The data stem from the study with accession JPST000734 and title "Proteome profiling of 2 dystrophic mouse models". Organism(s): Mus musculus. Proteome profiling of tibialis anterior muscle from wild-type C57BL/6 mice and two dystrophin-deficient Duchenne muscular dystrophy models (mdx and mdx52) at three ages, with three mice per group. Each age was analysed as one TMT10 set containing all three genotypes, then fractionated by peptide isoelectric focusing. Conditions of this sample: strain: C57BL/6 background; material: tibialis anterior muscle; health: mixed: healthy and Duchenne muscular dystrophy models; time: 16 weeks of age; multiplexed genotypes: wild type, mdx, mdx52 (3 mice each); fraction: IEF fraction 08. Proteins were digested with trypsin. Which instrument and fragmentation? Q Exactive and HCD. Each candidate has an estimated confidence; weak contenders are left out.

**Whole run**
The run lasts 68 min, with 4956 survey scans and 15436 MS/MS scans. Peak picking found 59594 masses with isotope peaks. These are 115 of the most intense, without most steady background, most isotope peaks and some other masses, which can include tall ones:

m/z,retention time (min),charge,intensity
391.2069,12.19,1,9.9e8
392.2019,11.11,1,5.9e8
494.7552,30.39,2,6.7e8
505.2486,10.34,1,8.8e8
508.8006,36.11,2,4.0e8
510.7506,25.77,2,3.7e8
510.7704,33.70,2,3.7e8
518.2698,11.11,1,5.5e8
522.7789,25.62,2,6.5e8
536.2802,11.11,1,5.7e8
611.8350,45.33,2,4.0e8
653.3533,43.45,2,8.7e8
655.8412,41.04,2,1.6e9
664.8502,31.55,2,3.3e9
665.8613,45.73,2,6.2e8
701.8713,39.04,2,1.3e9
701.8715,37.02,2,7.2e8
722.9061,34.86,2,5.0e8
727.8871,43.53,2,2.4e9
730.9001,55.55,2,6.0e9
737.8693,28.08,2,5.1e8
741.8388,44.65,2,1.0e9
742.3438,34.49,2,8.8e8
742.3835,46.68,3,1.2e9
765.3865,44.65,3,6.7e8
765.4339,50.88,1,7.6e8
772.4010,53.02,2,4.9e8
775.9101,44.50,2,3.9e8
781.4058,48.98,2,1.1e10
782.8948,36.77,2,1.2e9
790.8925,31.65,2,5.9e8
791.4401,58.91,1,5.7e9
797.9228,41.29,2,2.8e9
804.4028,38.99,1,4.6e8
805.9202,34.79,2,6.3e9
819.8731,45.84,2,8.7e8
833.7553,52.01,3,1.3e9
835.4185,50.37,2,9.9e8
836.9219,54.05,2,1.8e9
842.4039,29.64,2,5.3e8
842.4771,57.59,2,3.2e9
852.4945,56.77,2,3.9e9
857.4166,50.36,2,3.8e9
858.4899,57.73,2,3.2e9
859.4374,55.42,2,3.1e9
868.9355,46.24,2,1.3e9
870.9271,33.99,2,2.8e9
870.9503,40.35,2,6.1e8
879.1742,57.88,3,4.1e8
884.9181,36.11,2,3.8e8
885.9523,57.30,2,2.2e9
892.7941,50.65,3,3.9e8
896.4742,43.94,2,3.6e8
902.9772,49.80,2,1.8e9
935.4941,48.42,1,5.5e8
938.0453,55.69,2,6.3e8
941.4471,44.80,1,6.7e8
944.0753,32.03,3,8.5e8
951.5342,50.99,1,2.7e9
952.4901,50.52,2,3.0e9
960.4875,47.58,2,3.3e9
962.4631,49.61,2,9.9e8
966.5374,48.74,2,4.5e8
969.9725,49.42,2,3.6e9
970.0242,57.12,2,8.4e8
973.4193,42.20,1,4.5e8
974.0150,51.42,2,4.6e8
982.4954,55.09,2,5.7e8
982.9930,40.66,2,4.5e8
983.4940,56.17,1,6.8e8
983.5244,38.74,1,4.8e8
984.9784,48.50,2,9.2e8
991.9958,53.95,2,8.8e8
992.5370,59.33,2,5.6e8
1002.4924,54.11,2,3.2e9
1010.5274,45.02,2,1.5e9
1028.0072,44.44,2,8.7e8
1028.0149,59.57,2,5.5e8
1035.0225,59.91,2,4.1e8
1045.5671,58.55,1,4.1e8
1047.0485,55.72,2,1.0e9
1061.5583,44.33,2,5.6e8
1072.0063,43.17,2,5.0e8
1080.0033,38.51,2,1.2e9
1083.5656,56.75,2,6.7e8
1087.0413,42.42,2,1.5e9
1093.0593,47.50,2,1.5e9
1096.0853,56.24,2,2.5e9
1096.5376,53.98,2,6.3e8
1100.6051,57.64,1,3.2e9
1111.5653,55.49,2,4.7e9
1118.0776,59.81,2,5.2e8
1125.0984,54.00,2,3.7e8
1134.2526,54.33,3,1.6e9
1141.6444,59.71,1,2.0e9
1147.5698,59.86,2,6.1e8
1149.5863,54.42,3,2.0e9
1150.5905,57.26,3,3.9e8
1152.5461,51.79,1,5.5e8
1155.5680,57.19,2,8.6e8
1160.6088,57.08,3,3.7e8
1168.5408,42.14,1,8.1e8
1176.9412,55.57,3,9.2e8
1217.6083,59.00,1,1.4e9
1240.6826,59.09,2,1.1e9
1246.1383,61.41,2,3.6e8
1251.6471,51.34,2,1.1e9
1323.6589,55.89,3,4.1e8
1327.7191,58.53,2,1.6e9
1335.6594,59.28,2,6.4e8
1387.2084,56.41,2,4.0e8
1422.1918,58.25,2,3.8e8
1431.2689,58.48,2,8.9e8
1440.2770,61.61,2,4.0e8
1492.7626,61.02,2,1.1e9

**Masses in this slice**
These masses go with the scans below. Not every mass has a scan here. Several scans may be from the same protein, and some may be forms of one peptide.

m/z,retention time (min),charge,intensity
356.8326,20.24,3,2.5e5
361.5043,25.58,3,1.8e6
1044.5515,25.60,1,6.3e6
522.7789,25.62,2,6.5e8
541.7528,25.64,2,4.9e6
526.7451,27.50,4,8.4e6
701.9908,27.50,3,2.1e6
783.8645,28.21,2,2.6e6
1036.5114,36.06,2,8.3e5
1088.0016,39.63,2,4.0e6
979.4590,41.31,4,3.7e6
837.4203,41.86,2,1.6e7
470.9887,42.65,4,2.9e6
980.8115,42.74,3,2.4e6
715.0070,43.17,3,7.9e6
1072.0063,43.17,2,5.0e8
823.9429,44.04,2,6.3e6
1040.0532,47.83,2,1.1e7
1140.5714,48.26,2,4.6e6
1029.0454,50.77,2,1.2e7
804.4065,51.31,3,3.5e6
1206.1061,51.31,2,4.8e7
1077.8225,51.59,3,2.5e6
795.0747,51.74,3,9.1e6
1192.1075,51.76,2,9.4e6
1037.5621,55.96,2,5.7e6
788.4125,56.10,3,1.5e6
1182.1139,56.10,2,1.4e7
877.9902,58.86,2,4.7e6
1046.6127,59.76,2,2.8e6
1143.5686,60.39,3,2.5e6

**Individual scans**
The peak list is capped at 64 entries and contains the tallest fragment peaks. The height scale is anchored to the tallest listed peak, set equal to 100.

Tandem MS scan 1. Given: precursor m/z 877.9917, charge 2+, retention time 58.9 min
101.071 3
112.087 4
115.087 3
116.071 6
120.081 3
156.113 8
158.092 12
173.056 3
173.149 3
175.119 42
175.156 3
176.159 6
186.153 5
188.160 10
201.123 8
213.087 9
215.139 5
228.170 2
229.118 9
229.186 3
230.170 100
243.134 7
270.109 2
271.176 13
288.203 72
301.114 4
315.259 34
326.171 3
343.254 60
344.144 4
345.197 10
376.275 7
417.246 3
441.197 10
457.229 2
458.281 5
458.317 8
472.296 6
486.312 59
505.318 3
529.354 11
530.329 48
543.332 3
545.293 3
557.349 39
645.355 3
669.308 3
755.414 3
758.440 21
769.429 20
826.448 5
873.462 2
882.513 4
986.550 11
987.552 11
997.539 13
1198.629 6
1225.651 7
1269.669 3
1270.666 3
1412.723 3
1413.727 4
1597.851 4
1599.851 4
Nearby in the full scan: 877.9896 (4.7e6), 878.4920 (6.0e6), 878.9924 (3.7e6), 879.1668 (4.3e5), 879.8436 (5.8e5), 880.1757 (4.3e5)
Potential peptides:
1) (tmt)-LE(me)APDIDLDLELR [0.90]
Interpreted peaks: 175.119 y1 | 288.203 y2 | 417.246 y3 | 530.329 y4 | 645.355 y5 | 758.440 y6 | 873.462 y7 | 986.550 y8 | 1198.629 y10 | 1269.669 y11 | 1412.723 y12 | 343.254 b1 | 486.312 b2 | 557.349 b3 | 769.429 b5 | 882.513 b6 | 997.539 b7 | 1225.651 b9 | 158.092 y1-NH3 | 271.176 y2-NH3 | 315.259 a1 | 458.317 a2 | 529.354 a3 | 201.123 internal DI-CO | 213.087 internal PD | 215.139 internal LE-CO | 229.118 internal DI | 243.134 internal LE | 326.171 internal PDI | 344.144 internal DID | 441.197 internal PDID | 457.229 internal DIDL | 669.308 internal PDIDLD | 112.087 imm(R-NH3) | 230.170 cleaved tag | 987.552 y8 iso1 | 1270.666 y11 iso1 | 1413.727 y12 iso1

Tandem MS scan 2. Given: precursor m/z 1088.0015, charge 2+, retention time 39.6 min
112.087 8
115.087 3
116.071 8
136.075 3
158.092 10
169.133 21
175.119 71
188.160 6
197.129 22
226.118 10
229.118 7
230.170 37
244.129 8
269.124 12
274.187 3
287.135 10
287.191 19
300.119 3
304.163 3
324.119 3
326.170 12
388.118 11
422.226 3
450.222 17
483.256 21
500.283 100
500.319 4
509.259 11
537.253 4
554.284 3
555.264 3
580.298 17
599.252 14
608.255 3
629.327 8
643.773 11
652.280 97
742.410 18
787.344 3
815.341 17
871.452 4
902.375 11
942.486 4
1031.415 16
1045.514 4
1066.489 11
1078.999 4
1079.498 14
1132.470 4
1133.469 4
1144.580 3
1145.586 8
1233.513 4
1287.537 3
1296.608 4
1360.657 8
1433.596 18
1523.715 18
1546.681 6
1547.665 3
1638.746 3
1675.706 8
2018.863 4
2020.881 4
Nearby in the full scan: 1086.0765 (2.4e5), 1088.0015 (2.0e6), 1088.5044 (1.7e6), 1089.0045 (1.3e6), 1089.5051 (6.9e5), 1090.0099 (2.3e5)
Potential peptides:
1) (tmt)-GM(diox)SDYSETTAEIEPVER [0.90]
Interpreted peaks: 175.119 y1 | 304.163 y2 | 500.283 y4 | 629.327 y5 | 742.410 y6 | 871.452 y7 | 942.486 y8 | 1144.580 y10 | 1360.657 y12 | 1523.715 y13 | 1638.746 y14 | 287.191 b1 | 450.222 b2 | 537.253 b3 | 652.280 b4 | 815.341 b5 | 902.375 b6 | 1031.415 b7 | 1132.470 b8 | 1233.513 b9 | 1433.596 b11 | 1546.681 b12 | 1675.706 b13 | 158.092 y1-NH3 | 287.135 y2-NH3 | 483.256 y4-NH3 | 422.226 a2 | 509.259 a3 | 787.344 a5 | 1078.999 p-H2O++ | 1079.498 p-NH3++ | 169.133 internal PV-CO | 197.129 internal PV | 229.118 internal VE | 326.170 internal EPV | 112.087 imm(R-NH3) | 136.075 imm(Y) | 230.170 cleaved tag | 1133.469 b8 iso1

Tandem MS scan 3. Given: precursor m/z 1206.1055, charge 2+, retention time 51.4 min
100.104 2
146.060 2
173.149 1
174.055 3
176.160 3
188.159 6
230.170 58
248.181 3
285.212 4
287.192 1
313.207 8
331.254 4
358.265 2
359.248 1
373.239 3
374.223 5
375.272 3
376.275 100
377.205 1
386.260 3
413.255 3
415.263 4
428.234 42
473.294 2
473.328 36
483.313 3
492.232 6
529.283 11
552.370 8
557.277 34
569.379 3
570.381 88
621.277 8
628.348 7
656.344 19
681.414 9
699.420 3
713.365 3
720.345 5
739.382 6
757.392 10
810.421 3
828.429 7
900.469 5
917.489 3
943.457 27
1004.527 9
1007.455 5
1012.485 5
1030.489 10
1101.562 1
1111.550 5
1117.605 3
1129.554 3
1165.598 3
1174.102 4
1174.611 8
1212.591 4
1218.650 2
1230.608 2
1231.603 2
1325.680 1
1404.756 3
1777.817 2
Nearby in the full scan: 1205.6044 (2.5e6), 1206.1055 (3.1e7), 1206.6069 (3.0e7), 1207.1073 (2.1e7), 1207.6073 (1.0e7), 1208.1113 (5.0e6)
Potential peptides:
1) (tmt)-M(ox)DEVTADSVTLSW(diox)EPPK(tmt) [0.90]
Interpreted peaks: 376.275 y1 | 473.328 y2 | 570.381 y3 | 699.420 y4 | 917.489 y5 | 1004.527 y6 | 1117.605 y7 | 1218.650 y8 | 1404.756 y10 | 377.205 b1 | 492.232 b2 | 621.277 b3 | 720.345 b4 | 1007.455 b7 | 358.265 y1-H2O | 359.248 y1-NH3 | 552.370 y3-H2O | 681.414 y4-H2O | 900.469 y5-NH3 | 428.234 b2-CH4SO | 557.277 b3-CH4SO | 656.344 b4-CH4SO | 757.392 b5-CH4SO | 828.429 b6-CH4SO | 943.457 b7-CH4SO | 1030.489 b8-CH4SO | 1129.554 b9-CH4SO | 1230.608 b10-CH4SO | 1174.102 p-CH4SO++ | 230.170 cleaved tag | 1174.611 p-CH4SO++ iso1 | 1231.603 b10-CH4SO iso1

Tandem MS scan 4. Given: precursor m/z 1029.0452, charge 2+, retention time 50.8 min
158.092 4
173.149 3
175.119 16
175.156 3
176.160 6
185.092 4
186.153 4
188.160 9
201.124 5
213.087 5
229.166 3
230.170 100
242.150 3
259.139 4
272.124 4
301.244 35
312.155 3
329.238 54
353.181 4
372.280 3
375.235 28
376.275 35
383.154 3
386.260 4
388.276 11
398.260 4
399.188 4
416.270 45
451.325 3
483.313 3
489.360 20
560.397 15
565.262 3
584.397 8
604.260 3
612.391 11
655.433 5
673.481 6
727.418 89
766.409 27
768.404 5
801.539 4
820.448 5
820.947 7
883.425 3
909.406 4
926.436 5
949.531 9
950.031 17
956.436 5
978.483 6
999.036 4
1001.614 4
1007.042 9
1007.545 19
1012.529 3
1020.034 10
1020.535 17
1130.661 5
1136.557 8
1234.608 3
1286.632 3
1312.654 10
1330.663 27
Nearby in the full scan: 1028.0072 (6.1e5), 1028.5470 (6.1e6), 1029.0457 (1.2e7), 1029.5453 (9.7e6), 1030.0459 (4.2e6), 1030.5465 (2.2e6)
Potential peptides:
1) (tmt)-VSPVDPPGTPDYIDVTR [0.99]
Interpreted peaks: 175.119 y1 | 375.235 y3 | 766.409 y6 | 978.483 y8 | 1136.557 y10 | 1330.663 y12 | 329.238 b1 | 416.270 b2 | 612.391 b4 | 727.418 b5 | 158.092 y1-NH3 | 259.139 y2-NH3 | 1312.654 y12-H2O | 398.260 b2-H2O | 301.244 a1 | 388.276 a2 | 584.397 a4 | 1020.034 p-H2O++ | 1020.535 p-NH3++ | 185.092 internal SP | 201.124 internal VT | 213.087 internal DP | 312.155 internal PVD | 353.181 internal PPGT | 399.188 internal SPVD | 565.262 internal PPGTPD | 604.260 internal PDYID | 230.170 cleaved tag

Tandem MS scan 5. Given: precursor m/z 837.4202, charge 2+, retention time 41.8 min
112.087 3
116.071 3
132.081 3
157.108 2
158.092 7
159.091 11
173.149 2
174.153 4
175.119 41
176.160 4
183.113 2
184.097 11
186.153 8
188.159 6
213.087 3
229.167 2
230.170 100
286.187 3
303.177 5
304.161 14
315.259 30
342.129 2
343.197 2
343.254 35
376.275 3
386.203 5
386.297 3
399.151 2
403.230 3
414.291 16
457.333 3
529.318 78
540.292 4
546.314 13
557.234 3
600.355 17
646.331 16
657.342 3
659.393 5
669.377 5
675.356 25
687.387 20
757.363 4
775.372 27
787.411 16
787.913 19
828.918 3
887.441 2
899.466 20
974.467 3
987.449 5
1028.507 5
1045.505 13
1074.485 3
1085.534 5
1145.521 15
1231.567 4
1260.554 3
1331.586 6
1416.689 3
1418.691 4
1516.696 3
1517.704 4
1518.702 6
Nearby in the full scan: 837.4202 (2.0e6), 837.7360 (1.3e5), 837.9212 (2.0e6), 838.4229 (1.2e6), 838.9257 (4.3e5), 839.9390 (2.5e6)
Potential peptides:
1) (tmt)-IADASPDEGWK(succ)R [0.90]
Interpreted peaks: 175.119 y1 | 403.230 y2 | 646.331 y4 | 775.372 y5 | 987.449 y7 | 1074.485 y8 | 1145.521 y9 | 1260.554 y10 | 1331.586 y11 | 343.254 b1 | 414.291 b2 | 529.318 b3 | 600.355 b4 | 687.387 b5 | 899.466 b7 | 1028.507 b8 | 1085.534 b9 | 157.108 y1-H2O | 158.092 y1-NH3 | 386.203 y2-NH3 | 757.363 y5-H2O | 669.377 b5-H2O | 315.259 a1 | 386.297 a2 | 659.393 a5 | 213.087 internal PD | 342.129 internal PDE | 399.151 internal PDEG | 112.087 imm(R-NH3) | 159.091 imm(W) | 230.170 cleaved tag

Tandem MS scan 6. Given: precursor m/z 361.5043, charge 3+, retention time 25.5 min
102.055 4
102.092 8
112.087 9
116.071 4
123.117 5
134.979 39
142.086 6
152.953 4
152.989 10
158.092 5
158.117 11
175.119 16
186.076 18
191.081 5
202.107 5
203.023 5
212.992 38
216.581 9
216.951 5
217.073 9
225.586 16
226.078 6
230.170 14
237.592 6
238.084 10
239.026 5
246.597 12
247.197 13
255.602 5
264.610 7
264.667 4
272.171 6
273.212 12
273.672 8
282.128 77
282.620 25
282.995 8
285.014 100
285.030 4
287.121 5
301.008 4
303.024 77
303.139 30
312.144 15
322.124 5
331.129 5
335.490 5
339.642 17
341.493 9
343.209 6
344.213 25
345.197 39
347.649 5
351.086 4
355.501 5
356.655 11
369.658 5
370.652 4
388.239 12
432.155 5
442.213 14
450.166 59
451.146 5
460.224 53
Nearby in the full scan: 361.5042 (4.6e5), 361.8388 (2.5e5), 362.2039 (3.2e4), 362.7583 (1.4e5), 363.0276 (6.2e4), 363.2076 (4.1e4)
Potential peptides:
1) (tmt)-DDLEAPR, carrying a calcium ion in place of two protons (+37.947 Da) at an undetermined site [0.90]
Interpreted peaks: 175.119 y1 | 272.171 y2 | 343.209 y3 | 255.602 y4++ | 312.144 y5++ | 369.658 y6++ | 345.197 b1 | 460.224 b2 | 158.092 y1-NH3 | 246.597 y4-H2O++ | 303.139 y5-H2O++ | 442.213 b2-H2O | 355.501 p-H2O+++ | 112.087 imm(R-NH3) | 230.170 cleaved tag

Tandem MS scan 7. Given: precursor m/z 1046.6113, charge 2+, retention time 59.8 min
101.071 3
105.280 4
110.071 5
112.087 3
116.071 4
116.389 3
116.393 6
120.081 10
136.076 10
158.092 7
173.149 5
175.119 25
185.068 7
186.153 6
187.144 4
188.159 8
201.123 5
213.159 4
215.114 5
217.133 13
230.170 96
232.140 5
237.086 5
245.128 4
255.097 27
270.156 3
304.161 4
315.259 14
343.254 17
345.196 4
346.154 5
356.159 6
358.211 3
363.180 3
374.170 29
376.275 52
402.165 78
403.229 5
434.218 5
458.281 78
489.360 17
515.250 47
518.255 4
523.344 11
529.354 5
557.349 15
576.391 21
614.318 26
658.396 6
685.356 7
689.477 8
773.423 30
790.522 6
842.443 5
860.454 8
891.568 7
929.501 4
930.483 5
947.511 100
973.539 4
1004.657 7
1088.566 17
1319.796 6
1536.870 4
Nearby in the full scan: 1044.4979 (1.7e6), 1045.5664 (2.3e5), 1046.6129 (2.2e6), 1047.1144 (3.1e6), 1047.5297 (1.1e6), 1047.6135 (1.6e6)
Potential peptides:
1) (tmt)-IN(deam)VTDSLDLTTLSIK(tmt) [0.99]
Interpreted peaks: 376.275 y1 | 489.360 y2 | 576.391 y3 | 689.477 y4 | 790.522 y5 | 891.568 y6 | 1004.657 y7 | 1319.796 y10 | 343.254 b1 | 458.281 b2 | 557.349 b3 | 658.396 b4 | 773.423 b5 | 860.454 b6 | 973.539 b7 | 1088.566 b8 | 842.443 b6-H2O | 315.259 a1 | 529.354 a3 | 230.170 cleaved tag

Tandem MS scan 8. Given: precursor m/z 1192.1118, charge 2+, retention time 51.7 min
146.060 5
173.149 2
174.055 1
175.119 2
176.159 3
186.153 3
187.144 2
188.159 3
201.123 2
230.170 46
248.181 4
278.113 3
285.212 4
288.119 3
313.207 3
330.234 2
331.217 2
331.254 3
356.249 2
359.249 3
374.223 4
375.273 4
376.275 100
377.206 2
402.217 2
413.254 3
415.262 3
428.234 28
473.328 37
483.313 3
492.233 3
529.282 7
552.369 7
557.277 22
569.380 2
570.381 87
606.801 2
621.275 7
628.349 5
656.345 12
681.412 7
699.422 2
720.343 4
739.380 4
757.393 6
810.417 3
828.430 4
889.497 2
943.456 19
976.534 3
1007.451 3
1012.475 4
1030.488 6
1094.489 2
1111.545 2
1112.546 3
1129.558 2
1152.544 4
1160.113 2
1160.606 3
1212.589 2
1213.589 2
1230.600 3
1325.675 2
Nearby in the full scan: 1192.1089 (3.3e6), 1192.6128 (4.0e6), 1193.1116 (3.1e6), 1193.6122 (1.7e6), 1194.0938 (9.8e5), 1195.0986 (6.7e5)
Against scan 3, the neutral mass is about 27.99 Da lighter. Recurring here: that scan's b2, b3, b4, b7, y1, y2, y3 and y4. Moved by the same mass: that scan's y5 to 889.497, y6 to 976.534.
Potential peptides:
1) (tmt)-M(ox)DEVTADSVTLSW(kyn)EPPK(tmt) [0.90]
Interpreted peaks: 376.275 y1 | 473.328 y2 | 570.381 y3 | 699.422 y4 | 889.497 y5 | 976.534 y6 | 377.206 b1 | 492.233 b2 | 621.275 b3 | 720.343 b4 | 1007.451 b7 | 1094.489 b8 | 359.249 y1-NH3 | 552.369 y3-H2O | 681.412 y4-H2O | 428.234 b2-CH4SO | 557.277 b3-CH4SO | 656.345 b4-CH4SO | 757.393 b5-CH4SO | 828.430 b6-CH4SO | 943.456 b7-CH4SO | 1030.488 b8-CH4SO | 1129.558 b9-CH4SO | 1230.600 b10-CH4SO | 1160.113 p-CH4SO++ | 201.123 internal VT | 278.113 internal SW(kyn) | 288.119 internal TAD | 230.170 cleaved tag | 1160.606 p-CH4SO++ iso1

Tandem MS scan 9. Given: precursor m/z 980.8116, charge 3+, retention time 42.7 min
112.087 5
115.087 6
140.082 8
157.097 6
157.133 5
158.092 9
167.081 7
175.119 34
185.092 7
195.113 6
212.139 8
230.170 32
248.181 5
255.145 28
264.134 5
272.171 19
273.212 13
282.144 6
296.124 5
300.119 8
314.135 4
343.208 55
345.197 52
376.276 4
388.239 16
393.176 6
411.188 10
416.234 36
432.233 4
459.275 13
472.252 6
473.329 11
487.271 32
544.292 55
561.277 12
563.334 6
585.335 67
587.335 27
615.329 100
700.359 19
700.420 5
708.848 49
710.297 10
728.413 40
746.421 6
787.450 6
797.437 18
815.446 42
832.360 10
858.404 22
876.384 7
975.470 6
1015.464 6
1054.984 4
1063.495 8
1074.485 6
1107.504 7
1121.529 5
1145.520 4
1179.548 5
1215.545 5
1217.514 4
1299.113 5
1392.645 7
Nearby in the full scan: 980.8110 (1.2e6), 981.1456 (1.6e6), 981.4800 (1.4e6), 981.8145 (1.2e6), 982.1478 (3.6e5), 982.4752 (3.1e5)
Compared with scan 6, this peptide measures about 1857.92 Da heavier. Shared peaks include scan 6's y1, y2 and y3.
Potential peptides:
1) (tmt)-N(deam)AAGAISPPSEPSDAITC(cam)RDDLEAPR [0.99]
Interpreted peaks: 175.119 y1 | 272.171 y2 | 343.208 y3 | 472.252 y4 | 585.335 y5 | 700.359 y6 | 708.848 y12++ | 858.404 y15++ | 1063.495 y19++ | 345.197 b1 | 416.234 b2 | 487.271 b3 | 544.292 b4 | 615.329 b5 | 728.413 b6 | 815.446 b7 | 158.092 y1-NH3 | 255.145 y2-NH3 | 1215.545 y10-NH3 | 1054.984 y19-NH3++ | 797.437 b7-H2O | 388.239 a2 | 459.275 a3 | 587.335 a5 | 700.420 a6 | 787.450 a7 | 157.097 internal SP-CO | 167.081 internal SP-H2O | 185.092 internal SP | 195.113 internal PP | 264.134 internal SPP-H2O | 282.144 internal SPP | 296.124 internal PSE-H2O | 300.119 internal PSD | 314.135 internal PSE | 411.188 internal PPSE | 112.087 imm(R-NH3) | 230.170 cleaved tag

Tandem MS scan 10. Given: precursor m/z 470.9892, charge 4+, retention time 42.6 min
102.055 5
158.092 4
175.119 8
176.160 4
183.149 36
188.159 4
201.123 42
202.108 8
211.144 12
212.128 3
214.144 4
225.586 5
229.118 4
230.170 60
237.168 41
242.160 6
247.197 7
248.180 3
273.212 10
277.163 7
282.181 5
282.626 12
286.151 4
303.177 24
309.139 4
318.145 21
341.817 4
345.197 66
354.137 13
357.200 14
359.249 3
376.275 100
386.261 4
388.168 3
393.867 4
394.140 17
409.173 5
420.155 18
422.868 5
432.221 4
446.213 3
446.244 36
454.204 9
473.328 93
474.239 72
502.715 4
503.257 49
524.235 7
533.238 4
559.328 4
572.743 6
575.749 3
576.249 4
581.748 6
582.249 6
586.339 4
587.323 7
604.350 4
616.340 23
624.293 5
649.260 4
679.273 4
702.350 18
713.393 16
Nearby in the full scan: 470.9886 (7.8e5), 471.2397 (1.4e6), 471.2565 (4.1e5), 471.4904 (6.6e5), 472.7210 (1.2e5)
Potential peptides:
1) (tmt)-DEIDAPNASLDPK(tmt) + a calcium ion in place of two protons (+37.947 Da) (site open) [0.90]
Interpreted peaks: 376.275 y1 | 473.328 y2 | 237.168 y2++ | 345.197 b1 | 474.239 b2 | 587.323 b3 | 702.350 b4 | 359.249 y1-NH3 | 446.244 a2 | 559.328 a3 | 201.123 internal SL | 229.118 internal ID | 102.055 imm(E) | 230.170 cleaved tag

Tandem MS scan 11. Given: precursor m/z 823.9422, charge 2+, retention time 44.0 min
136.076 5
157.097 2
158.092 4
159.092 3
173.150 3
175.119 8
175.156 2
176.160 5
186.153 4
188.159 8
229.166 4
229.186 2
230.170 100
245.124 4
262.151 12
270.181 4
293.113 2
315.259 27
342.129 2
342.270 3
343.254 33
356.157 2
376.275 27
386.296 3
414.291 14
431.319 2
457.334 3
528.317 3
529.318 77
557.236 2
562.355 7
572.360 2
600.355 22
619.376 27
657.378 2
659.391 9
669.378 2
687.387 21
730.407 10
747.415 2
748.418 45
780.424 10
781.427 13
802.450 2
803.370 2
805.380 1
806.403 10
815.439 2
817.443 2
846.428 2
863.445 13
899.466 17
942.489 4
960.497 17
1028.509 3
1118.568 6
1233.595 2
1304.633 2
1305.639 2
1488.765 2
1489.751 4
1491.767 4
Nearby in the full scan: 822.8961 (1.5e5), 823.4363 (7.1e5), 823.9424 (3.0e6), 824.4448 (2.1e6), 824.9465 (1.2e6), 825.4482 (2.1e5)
Relative to scan 5, the neutral mass is about 26.96 Da lighter. Shared peaks include scan 5's b1, b2, b3, b4, b5, b7 and b8. Shifted by that mass: scan 5's y2 to 376.275 (y1 here), y4 to 619.376 (y3 here), y5 to 748.418 (y4 here), y7 to 960.497 (y6 here), y9 to 1118.568 (y8 here).
Potential peptides:
1) (tmt)-IADASPDEGWK(tmt) [0.99]
Interpreted peaks: 376.275 y1 | 562.355 y2 | 619.376 y3 | 748.418 y4 | 863.445 y5 | 960.497 y6 | 1118.568 y8 | 1233.595 y9 | 1304.633 y10 | 343.254 b1 | 414.291 b2 | 529.318 b3 | 600.355 b4 | 687.387 b5 | 899.466 b7 | 1028.509 b8 | 730.407 y4-H2O | 942.489 y6-H2O | 669.378 b5-H2O | 315.259 a1 | 386.296 a2 | 572.360 a4 | 659.391 a5 | 342.129 internal PDE | 159.092 imm(W) | 230.170 cleaved tag | 1305.639 y10 iso1

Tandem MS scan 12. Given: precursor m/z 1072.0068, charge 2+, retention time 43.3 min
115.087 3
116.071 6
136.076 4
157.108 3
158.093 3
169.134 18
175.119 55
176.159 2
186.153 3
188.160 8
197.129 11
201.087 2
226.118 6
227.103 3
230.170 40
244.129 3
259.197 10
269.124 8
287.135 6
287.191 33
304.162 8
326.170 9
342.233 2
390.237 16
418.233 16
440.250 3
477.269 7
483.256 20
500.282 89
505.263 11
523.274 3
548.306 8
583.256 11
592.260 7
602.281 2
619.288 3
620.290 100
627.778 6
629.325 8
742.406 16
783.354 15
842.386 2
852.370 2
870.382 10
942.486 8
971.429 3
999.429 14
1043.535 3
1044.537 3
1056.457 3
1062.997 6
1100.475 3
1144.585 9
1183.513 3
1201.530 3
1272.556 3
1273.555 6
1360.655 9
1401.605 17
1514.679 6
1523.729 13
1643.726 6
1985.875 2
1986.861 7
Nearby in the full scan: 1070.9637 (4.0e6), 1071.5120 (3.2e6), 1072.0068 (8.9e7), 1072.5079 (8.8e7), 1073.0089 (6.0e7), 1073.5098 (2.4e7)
Against scan 2, the neutral mass is about 31.99 Da lighter. Shared peaks include scan 2's y2, y4, y5, y6, y8, y10, y12 and y13. Shifted by that mass: that scan's b2 to 418.233, b3 to 505.263, b4 to 620.290, b5 to 783.354, b6 to 870.382.
Potential peptides:
1) (tmt)-GMSDYSETTAEIEPVER [0.99]
Interpreted peaks: 175.119 y1 | 304.162 y2 | 500.282 y4 | 629.325 y5 | 742.406 y6 | 942.486 y8 | 1043.535 y9 | 1144.585 y10 | 1360.655 y12 | 1523.729 y13 | 287.191 b1 | 418.233 b2 | 505.263 b3 | 620.290 b4 | 783.354 b5 | 870.382 b6 | 999.429 b7 | 1100.475 b8 | 1201.530 b9 | 1272.556 b10 | 1401.605 b11 | 1514.679 b12 | 1643.726 b13 | 157.108 y1-H2O | 158.093 y1-NH3 | 287.135 y2-NH3 | 483.256 y4-NH3 | 602.281 b4-H2O | 852.370 b6-H2O | 1183.513 b9-H2O | 259.197 a1 | 390.237 a2 | 477.269 a3 | 842.386 a6 | 971.429 a7 | 1062.997 p-H2O++ | 169.134 internal PV-CO | 197.129 internal PV | 201.087 internal AE | 227.103 internal EP | 326.170 internal EPV | 136.076 imm(Y) | 230.170 cleaved tag | 1044.537 y9 iso1

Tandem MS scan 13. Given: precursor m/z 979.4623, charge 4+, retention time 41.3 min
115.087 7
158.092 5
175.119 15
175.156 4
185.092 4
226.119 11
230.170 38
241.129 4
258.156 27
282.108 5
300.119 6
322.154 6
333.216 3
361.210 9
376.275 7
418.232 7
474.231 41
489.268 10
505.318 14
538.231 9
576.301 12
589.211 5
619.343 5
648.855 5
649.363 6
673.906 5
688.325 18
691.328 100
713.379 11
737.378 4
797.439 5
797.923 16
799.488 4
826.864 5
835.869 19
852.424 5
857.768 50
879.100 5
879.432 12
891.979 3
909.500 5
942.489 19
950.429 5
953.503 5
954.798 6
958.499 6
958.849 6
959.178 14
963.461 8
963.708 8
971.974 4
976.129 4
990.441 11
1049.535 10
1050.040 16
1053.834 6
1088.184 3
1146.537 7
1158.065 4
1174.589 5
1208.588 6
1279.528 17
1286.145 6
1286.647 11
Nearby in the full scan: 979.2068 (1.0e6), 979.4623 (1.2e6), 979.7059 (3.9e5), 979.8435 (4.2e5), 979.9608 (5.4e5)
Potential peptides:
1) (tmt)-MGASDPSDSSDPQVAK(tmt)EREEEPVFDVDSEM(ox)R selected as M+1 [0.90]
Interpreted peaks: 175.119 y1 | 322.154 y2 | 538.231 y4 | 879.100 y20+++ | 361.210 b1 | 418.232 b2 | 489.268 b3 | 576.301 b4 | 691.328 b5 | 990.441 b8 | 1279.528 b11 | 158.092 y1-NH3 | 258.156 y2-CH4SO | 474.231 y4-CH4SO | 688.325 y6-CH4SO | 1146.537 y10-CH4SO | 333.216 a1 | 282.108 internal SDP-H2O | 300.119 internal SDP | 589.211 internal PSDSSD | 230.170 cleaved tag | 879.432 y20+++ iso1

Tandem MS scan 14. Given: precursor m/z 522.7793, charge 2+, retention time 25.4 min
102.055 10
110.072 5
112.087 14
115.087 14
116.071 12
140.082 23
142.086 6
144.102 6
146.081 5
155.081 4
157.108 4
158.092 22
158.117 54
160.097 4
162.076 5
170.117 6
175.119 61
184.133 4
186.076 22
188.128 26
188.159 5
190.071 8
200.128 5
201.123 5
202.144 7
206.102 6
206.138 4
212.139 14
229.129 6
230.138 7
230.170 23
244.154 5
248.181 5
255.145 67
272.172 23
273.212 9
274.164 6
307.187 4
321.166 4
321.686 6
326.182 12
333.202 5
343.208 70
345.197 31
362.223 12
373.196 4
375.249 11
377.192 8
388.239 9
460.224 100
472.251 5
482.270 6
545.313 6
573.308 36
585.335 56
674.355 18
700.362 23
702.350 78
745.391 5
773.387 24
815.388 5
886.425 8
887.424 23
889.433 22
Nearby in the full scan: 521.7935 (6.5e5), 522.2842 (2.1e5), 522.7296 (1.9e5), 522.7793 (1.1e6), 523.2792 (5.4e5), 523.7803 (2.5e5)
Compared with scan 6, the neutral mass is about 37.95 Da lighter. Shared peaks include scan 6's b1, b2, y1, y2 and y3.
Potential peptides:
1) (tmt)-DDLEAPR [0.99]
Interpreted peaks: 175.119 y1 | 272.172 y2 | 343.208 y3 | 472.251 y4 | 585.335 y5 | 700.362 y6 | 345.197 b1 | 460.224 b2 | 573.308 b3 | 702.350 b4 | 773.387 b5 | 157.108 y1-H2O | 158.092 y1-NH3 | 255.145 y2-NH3 | 326.182 y3-NH3 | 545.313 a3 | 674.355 a4 | 745.391 a5 | 102.055 imm(E) | 112.087 imm(R-NH3) | 230.170 cleaved tag

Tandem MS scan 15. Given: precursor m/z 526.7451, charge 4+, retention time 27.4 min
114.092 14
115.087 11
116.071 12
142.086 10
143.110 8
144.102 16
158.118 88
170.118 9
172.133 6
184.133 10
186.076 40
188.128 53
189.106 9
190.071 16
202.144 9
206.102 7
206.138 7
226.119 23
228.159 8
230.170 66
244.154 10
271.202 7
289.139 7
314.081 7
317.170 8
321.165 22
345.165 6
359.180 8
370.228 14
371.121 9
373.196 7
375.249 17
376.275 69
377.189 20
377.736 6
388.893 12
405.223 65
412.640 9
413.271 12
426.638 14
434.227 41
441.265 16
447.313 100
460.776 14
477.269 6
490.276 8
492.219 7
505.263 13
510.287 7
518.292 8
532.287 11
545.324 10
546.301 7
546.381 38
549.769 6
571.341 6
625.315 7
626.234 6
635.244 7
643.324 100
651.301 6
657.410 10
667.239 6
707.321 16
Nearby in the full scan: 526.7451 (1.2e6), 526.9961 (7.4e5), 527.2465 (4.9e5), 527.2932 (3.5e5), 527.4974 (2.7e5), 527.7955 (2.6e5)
Potential peptides:
1) (tmt)-M(ox)GASDPSDSSDPQVAK(tmt) + a calcium ion in place of two protons (+37.947 Da) (site open) [0.40]
Interpreted peaks: 376.275 y1 | 447.313 y2 | 546.381 y3 | 549.769 y8++ | 434.227 b2 | 505.263 b3 | 707.321 b5 | 657.410 y4-NH3 | 377.736 y5-NH3++ | 370.228 b2-CH4SO | 441.265 b3-CH4SO | 643.324 b5-CH4SO | 477.269 a3 | 230.170 cleaved tag

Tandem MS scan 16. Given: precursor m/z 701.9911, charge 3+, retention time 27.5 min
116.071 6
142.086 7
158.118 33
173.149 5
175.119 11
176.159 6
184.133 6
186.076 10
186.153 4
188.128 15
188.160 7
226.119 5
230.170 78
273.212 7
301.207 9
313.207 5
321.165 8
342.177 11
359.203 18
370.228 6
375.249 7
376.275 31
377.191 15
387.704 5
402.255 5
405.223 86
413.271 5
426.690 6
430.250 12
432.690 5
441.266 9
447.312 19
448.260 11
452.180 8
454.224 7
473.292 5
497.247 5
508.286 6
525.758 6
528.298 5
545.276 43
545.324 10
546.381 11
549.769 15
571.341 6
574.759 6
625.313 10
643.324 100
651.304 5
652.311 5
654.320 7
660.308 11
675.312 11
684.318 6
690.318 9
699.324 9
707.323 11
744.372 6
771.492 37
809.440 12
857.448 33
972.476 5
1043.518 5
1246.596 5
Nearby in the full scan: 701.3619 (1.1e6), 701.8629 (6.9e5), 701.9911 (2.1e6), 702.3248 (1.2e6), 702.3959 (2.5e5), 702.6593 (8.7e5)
Potential peptides:
1) (tmt)-M(ox)GASDPSDSSDPQVAK(tmt) plus a calcium ion in place of two protons (+37.947 Da), site not determined [0.40]
Interpreted peaks: 376.275 y1 | 447.312 y2 | 546.381 y3 | 771.492 y5 | 549.769 y8++ | 699.324 y11++ | 707.323 b5 | 454.224 y6-NH3++ | 497.247 y7-H2O++ | 690.318 y11-H2O++ | 370.228 b2-CH4SO | 441.266 b3-CH4SO | 528.298 b4-CH4SO | 643.324 b5-CH4SO | 230.170 cleaved tag

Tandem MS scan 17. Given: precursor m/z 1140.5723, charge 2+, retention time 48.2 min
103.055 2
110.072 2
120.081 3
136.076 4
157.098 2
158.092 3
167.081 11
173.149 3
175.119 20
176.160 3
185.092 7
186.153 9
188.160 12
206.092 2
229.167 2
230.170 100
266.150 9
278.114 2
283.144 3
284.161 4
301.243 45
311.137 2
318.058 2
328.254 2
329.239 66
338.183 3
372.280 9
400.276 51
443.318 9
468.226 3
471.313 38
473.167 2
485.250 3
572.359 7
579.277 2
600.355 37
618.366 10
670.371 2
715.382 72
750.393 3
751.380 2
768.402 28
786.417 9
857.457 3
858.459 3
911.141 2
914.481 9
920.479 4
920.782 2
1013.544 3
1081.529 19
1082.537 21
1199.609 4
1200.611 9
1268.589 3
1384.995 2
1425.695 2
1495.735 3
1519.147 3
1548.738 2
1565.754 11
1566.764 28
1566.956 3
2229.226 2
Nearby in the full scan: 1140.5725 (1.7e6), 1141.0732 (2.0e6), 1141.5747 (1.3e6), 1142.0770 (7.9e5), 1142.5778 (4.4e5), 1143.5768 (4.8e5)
Potential peptides:
1) (tmt)-VAAEN(deam)AAGVGEPSEPSVFYR [0.99]
Interpreted peaks: 175.119 y1 | 338.183 y2 | 485.250 y3 | 768.402 y6 | 1081.529 y9 | 1565.754 y15 | 329.239 b1 | 400.276 b2 | 471.313 b3 | 600.355 b4 | 715.382 b5 | 786.417 b6 | 857.457 b7 | 914.481 b8 | 1013.544 b9 | 1199.609 b11 | 158.092 y1-NH3 | 468.226 y3-NH3 | 750.393 y6-H2O | 751.380 y6-NH3 | 1548.738 y15-NH3 | 301.243 a1 | 372.280 a2 | 443.318 a3 | 572.359 a4 | 157.098 internal GV | 167.081 internal PS-H2O | 185.092 internal PS | 266.150 internal PSV-H2O | 283.144 internal FY-CO | 284.161 internal PSV | 311.137 internal FY | 120.081 imm(F) | 136.076 imm(Y) | 230.170 cleaved tag | 858.459 b7 iso1 | 1082.537 y9 iso1

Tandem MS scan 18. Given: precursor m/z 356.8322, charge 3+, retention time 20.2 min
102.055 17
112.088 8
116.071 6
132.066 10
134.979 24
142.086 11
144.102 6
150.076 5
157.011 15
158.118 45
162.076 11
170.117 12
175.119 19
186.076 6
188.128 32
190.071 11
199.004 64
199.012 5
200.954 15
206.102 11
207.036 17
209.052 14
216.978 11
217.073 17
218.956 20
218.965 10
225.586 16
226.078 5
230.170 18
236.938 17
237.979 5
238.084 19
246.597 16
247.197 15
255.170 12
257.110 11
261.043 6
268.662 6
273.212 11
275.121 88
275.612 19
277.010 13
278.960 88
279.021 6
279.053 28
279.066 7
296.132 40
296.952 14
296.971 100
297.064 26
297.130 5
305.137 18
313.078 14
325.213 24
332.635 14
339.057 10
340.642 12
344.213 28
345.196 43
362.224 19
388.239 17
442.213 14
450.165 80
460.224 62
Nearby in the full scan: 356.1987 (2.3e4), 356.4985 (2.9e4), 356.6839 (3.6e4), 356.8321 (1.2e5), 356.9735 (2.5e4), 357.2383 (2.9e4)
Potential peptides:
1) (tmt)-DDVEAPR with a calcium ion in place of two protons (+37.947 Da) (unlocalised) [0.75]
Interpreted peaks: 175.119 y1 | 305.137 y5++ | 345.196 b1 | 460.224 b2 | 246.597 y4-H2O++ | 296.132 y5-H2O++ | 442.213 b2-H2O | 112.088 imm(R-NH3) | 230.170 cleaved tag

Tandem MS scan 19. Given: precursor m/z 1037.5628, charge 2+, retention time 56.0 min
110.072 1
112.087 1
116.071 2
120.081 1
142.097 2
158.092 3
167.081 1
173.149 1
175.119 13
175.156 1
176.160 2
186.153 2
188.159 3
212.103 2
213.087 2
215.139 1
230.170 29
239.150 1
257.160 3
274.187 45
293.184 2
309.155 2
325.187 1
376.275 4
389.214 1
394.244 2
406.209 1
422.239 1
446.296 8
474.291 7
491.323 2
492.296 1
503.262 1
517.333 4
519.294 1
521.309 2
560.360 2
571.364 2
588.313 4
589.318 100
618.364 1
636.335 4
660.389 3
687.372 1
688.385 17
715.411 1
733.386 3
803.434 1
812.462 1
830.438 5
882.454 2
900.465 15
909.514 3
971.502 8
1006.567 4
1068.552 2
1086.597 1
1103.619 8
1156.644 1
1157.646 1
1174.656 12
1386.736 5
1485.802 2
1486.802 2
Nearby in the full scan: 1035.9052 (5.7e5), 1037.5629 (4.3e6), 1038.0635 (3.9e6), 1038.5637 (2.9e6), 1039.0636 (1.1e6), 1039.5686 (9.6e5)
Potential peptides:
1) (tmt)-PFDVPDAPPPPNIVDVR [0.99]
Interpreted peaks: 175.119 y1 | 274.187 y2 | 389.214 y3 | 715.411 y6 | 812.462 y7 | 909.514 y8 | 1006.567 y9 | 1103.619 y10 | 1174.656 y11 | 1386.736 y13 | 1485.802 y14 | 474.291 b2 | 589.318 b3 | 688.385 b4 | 900.465 b6 | 971.502 b7 | 1068.552 b8 | 158.092 y1-NH3 | 257.160 y2-NH3 | 1086.597 y10-NH3 | 1156.644 y11-H2O | 636.335 y12-H2O++ | 882.454 b6-H2O | 446.296 a2 | 660.389 a4 | 212.103 internal PN | 213.087 internal PD | 309.155 internal PPN | 325.187 internal PNI | 406.209 internal PPPN | 422.239 internal PPNI | 503.262 internal PPPPN | 519.294 internal PPPNI | 521.309 internal PPNIV | 618.364 internal PPPNIV | 112.087 imm(R-NH3) | 120.081 imm(F) | 230.170 cleaved tag | 1157.646 y11-H2O iso1 | 1486.802 y14 iso1

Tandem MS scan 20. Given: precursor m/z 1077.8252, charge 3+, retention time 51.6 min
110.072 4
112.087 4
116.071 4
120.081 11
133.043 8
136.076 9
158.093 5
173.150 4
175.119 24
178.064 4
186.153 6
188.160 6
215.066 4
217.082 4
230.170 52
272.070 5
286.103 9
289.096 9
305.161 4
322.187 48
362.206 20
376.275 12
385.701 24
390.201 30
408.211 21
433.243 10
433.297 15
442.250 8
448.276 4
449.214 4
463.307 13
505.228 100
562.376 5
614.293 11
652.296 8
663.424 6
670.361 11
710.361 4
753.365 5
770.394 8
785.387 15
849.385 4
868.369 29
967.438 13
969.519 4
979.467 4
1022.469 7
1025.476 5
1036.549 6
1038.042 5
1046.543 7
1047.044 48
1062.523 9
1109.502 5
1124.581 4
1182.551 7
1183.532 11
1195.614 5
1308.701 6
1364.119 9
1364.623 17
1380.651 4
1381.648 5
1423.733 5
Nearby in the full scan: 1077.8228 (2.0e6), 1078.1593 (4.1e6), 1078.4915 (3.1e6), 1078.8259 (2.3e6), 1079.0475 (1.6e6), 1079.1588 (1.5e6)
Potential peptides:
1) (tmt)-C(cam)N(deam)FTDVSEC(cam)QYTVTGLSPGDRYEFR [0.90]
Interpreted peaks: 175.119 y1 | 322.187 y2 | 614.293 y4 | 770.394 y5 | 385.701 y5++ | 1182.551 y20++ | 1364.119 y23++ | 390.201 b1 | 505.228 b2 | 652.296 b3 | 868.369 b5 | 967.438 b6 | 158.093 y1-NH3 | 305.161 y2-NH3 | 753.365 y5-NH3 | 1022.469 y8-NH3 | 1109.502 y9-NH3 | 1380.651 y12-NH3 | 362.206 a1 | 217.082 internal TD | 289.096 internal C(cam)Q | 449.214 internal RYE | 112.087 imm(R-NH3) | 120.081 imm(F) | 133.043 imm(C(cam)) | 136.076 imm(Y) | 230.170 cleaved tag | 1364.623 y23++ iso1 | 1381.648 y12-NH3 iso1

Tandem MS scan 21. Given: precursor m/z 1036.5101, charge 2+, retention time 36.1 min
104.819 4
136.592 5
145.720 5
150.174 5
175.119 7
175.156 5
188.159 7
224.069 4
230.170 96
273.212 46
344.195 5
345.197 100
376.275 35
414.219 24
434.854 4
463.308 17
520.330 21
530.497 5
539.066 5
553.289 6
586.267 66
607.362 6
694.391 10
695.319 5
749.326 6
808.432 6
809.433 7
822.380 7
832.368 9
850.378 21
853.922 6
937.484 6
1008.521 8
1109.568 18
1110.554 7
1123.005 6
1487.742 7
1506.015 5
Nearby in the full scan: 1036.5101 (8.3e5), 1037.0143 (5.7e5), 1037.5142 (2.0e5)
Potential peptides:
1) (tmt)-DSGD(-h2o)YTITAENSSGSK(tmt) [0.45]
2) (tmt)-DS(-h2o)GDYTITAENSSGSK(tmt) [0.40]
Same sequence; the site is what is uncertain.
Interpreted peaks (top candidate): 376.275 y1 | 463.308 y2 | 520.330 y3 | 607.362 y4 | 694.391 y5 | 808.432 y6 | 937.484 y7 | 1008.521 y8 | 1109.568 y9 | 345.197 b1 | 586.267 b4 | 749.326 b5 | 850.378 b6 | 414.219 b2-H2O | 832.368 b6-H2O | 822.380 a6 | 230.170 cleaved tag

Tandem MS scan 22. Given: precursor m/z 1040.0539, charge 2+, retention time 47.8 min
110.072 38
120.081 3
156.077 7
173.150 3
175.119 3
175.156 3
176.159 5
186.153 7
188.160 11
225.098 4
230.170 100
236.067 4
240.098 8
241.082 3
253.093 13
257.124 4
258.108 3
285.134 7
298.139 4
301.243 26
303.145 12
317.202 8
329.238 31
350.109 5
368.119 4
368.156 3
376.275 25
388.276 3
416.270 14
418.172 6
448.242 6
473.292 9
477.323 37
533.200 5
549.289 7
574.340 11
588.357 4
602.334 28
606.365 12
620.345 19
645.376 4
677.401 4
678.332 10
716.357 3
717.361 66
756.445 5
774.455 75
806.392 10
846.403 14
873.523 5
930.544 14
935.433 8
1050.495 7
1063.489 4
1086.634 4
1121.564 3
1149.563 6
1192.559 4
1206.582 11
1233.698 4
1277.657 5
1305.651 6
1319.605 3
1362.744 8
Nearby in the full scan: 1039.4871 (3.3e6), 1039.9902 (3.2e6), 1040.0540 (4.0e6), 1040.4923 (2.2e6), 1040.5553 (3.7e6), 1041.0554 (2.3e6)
Potential peptides:
1) (tmt)-VSGEN(deam)EFGVGVPAETK(tmt) [0.99]
Interpreted peaks: 376.275 y1 | 477.323 y2 | 606.365 y3 | 677.401 y4 | 774.455 y5 | 873.523 y6 | 930.544 y7 | 1086.634 y9 | 1233.698 y10 | 1362.744 y11 | 329.238 b1 | 416.270 b2 | 473.292 b3 | 602.334 b4 | 717.361 b5 | 846.403 b6 | 1050.495 b8 | 1149.563 b9 | 1206.582 b10 | 1305.651 b11 | 588.357 y3-H2O | 756.445 y5-H2O | 301.243 a1 | 388.276 a2 | 574.340 a4 | 1121.564 a9 | 1277.657 a11 | 298.139 internal PAE | 120.081 imm(F) | 230.170 cleaved tag

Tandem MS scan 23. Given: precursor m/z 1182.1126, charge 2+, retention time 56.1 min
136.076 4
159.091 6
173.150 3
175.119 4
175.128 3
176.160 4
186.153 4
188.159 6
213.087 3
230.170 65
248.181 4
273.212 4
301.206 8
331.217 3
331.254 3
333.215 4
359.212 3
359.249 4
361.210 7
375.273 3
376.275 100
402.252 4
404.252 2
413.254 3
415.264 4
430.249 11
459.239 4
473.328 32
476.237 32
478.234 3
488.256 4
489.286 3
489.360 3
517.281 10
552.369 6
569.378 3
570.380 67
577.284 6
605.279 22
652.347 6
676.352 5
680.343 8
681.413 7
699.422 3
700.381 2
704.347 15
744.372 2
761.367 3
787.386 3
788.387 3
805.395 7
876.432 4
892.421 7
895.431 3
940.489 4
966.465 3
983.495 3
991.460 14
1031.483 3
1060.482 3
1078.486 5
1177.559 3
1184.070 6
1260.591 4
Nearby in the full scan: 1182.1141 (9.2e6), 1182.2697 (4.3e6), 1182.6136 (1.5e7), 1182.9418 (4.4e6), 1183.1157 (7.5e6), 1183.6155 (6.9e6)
Relative to scan 8, this peptide measures about 20.00 Da lighter. Recurring here: that scan's y1, y2, y3 and y4.
Potential peptides:
1) (tmt)-MDEVTADSVTLSWEPPK(tmt) [0.99]
Interpreted peaks: 376.275 y1 | 473.328 y2 | 570.380 y3 | 699.422 y4 | 361.210 b1 | 476.237 b2 | 605.279 b3 | 704.347 b4 | 805.395 b5 | 876.432 b6 | 991.460 b7 | 1078.486 b8 | 1177.559 b9 | 359.249 y1-NH3 | 552.369 y3-H2O | 681.413 y4-H2O | 787.386 b5-H2O | 1060.482 b8-H2O | 1260.591 b10-H2O | 333.215 a1 | 577.284 a3 | 676.352 a4 | 159.091 imm(W) | 230.170 cleaved tag

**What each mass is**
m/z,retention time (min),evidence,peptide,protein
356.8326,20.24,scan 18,"(tmt)-DDVEAPR plus a calcium ion in place of two protons (+37.947 Da), site not determined (uncertain)","Ttn, if the peptide is right"
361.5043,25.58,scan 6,(tmt)-DDLEAPR with a calcium ion in place of two protons (+37.947 Da) (unlocalised),Ttn
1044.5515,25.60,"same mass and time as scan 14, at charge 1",(tmt)-DDLEAPR,Ttn
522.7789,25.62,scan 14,(tmt)-DDLEAPR,Ttn
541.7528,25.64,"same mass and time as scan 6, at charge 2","(tmt)-DDLEAPR, carrying a calcium ion in place of two protons (+37.947 Da) at an undetermined site",Ttn
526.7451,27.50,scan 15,"(tmt)-M(ox)GASDPSDSSDPQVAK(tmt), carrying a calcium ion in place of two protons (+37.947 Da) at an undetermined site (only a guess)","Ttn, if the peptide is right"
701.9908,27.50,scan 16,"(tmt)-M(ox)GASDPSDSSDPQVAK(tmt), carrying a calcium ion in place of two protons (+37.947 Da) at an undetermined site (only a guess)","Ttn, if the peptide is right"
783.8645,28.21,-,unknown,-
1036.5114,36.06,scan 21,(tmt)-DSGD(-h2o)YTITAENSSGSK(tmt) (site uncertain),Ttn
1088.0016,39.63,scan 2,(tmt)-GM(diox)SDYSETTAEIEPVER,Ttn
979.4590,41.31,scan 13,(tmt)-MGASDPSDSSDPQVAK(tmt)EREEEPVFDVDSEM(ox)R selected as M+1,Ttn
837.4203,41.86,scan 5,(tmt)-IADASPDEGWK(succ)R,Ttn
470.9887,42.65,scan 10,"(tmt)-DEIDAPNASLDPK(tmt), carrying a calcium ion in place of two protons (+37.947 Da) at an undetermined site",Ttn
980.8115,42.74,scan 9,(tmt)-N(deam)AAGAISPPSEPSDAITC(cam)RDDLEAPR,Ttn
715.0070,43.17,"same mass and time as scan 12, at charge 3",(tmt)-GMSDYSETTAEIEPVER,Ttn
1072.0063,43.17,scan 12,(tmt)-GMSDYSETTAEIEPVER,Ttn
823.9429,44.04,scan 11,(tmt)-IADASPDEGWK(tmt),Ttn
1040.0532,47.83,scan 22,(tmt)-VSGEN(deam)EFGVGVPAETK(tmt),Ttn
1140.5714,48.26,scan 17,(tmt)-VAAEN(deam)AAGVGEPSEPSVFYR,Ttn
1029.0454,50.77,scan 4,(tmt)-VSPVDPPGTPDYIDVTR,Ttn
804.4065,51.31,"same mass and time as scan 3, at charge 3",(tmt)-M(ox)DEVTADSVTLSW(diox)EPPK(tmt),Ttn
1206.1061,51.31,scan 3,(tmt)-M(ox)DEVTADSVTLSW(diox)EPPK(tmt),Ttn
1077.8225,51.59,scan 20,(tmt)-C(cam)N(deam)FTDVSEC(cam)QYTVTGLSPGDRYEFR,Ttn
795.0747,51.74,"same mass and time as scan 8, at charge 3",(tmt)-M(ox)DEVTADSVTLSW(kyn)EPPK(tmt),Ttn
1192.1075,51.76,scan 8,(tmt)-M(ox)DEVTADSVTLSW(kyn)EPPK(tmt),Ttn
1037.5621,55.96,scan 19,(tmt)-PFDVPDAPPPPNIVDVR,Ttn
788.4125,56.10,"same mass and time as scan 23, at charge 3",(tmt)-MDEVTADSVTLSWEPPK(tmt),Ttn
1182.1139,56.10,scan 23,(tmt)-MDEVTADSVTLSWEPPK(tmt),Ttn
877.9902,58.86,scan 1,(tmt)-LE(me)APDIDLDLELR,Ttn
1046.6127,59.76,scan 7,(tmt)-IN(deam)VTDSLDLTTLSIK(tmt),Ttn
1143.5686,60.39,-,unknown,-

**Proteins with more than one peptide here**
- Scans 1, 2, 3, 4, 5, 6, 7, 8, 9, 10, 11, 12, 13, 14, 17, 19, 20, 21, 22 and 23: 16 peptides of Titin (Ttn, A2ASS6). These scans cover residues 20328-20339, 21151-21166, 21961-21977, 23224-23249, 24039-24055, 24726-24738, 25065-25079, 26489-26501, 26765-26784, 27952-27982, 28140-28155, 29641-29657, 29692-29716 and 31213-31229 of its 35213 residues. Scans 15, 16 and 18 may belong here too.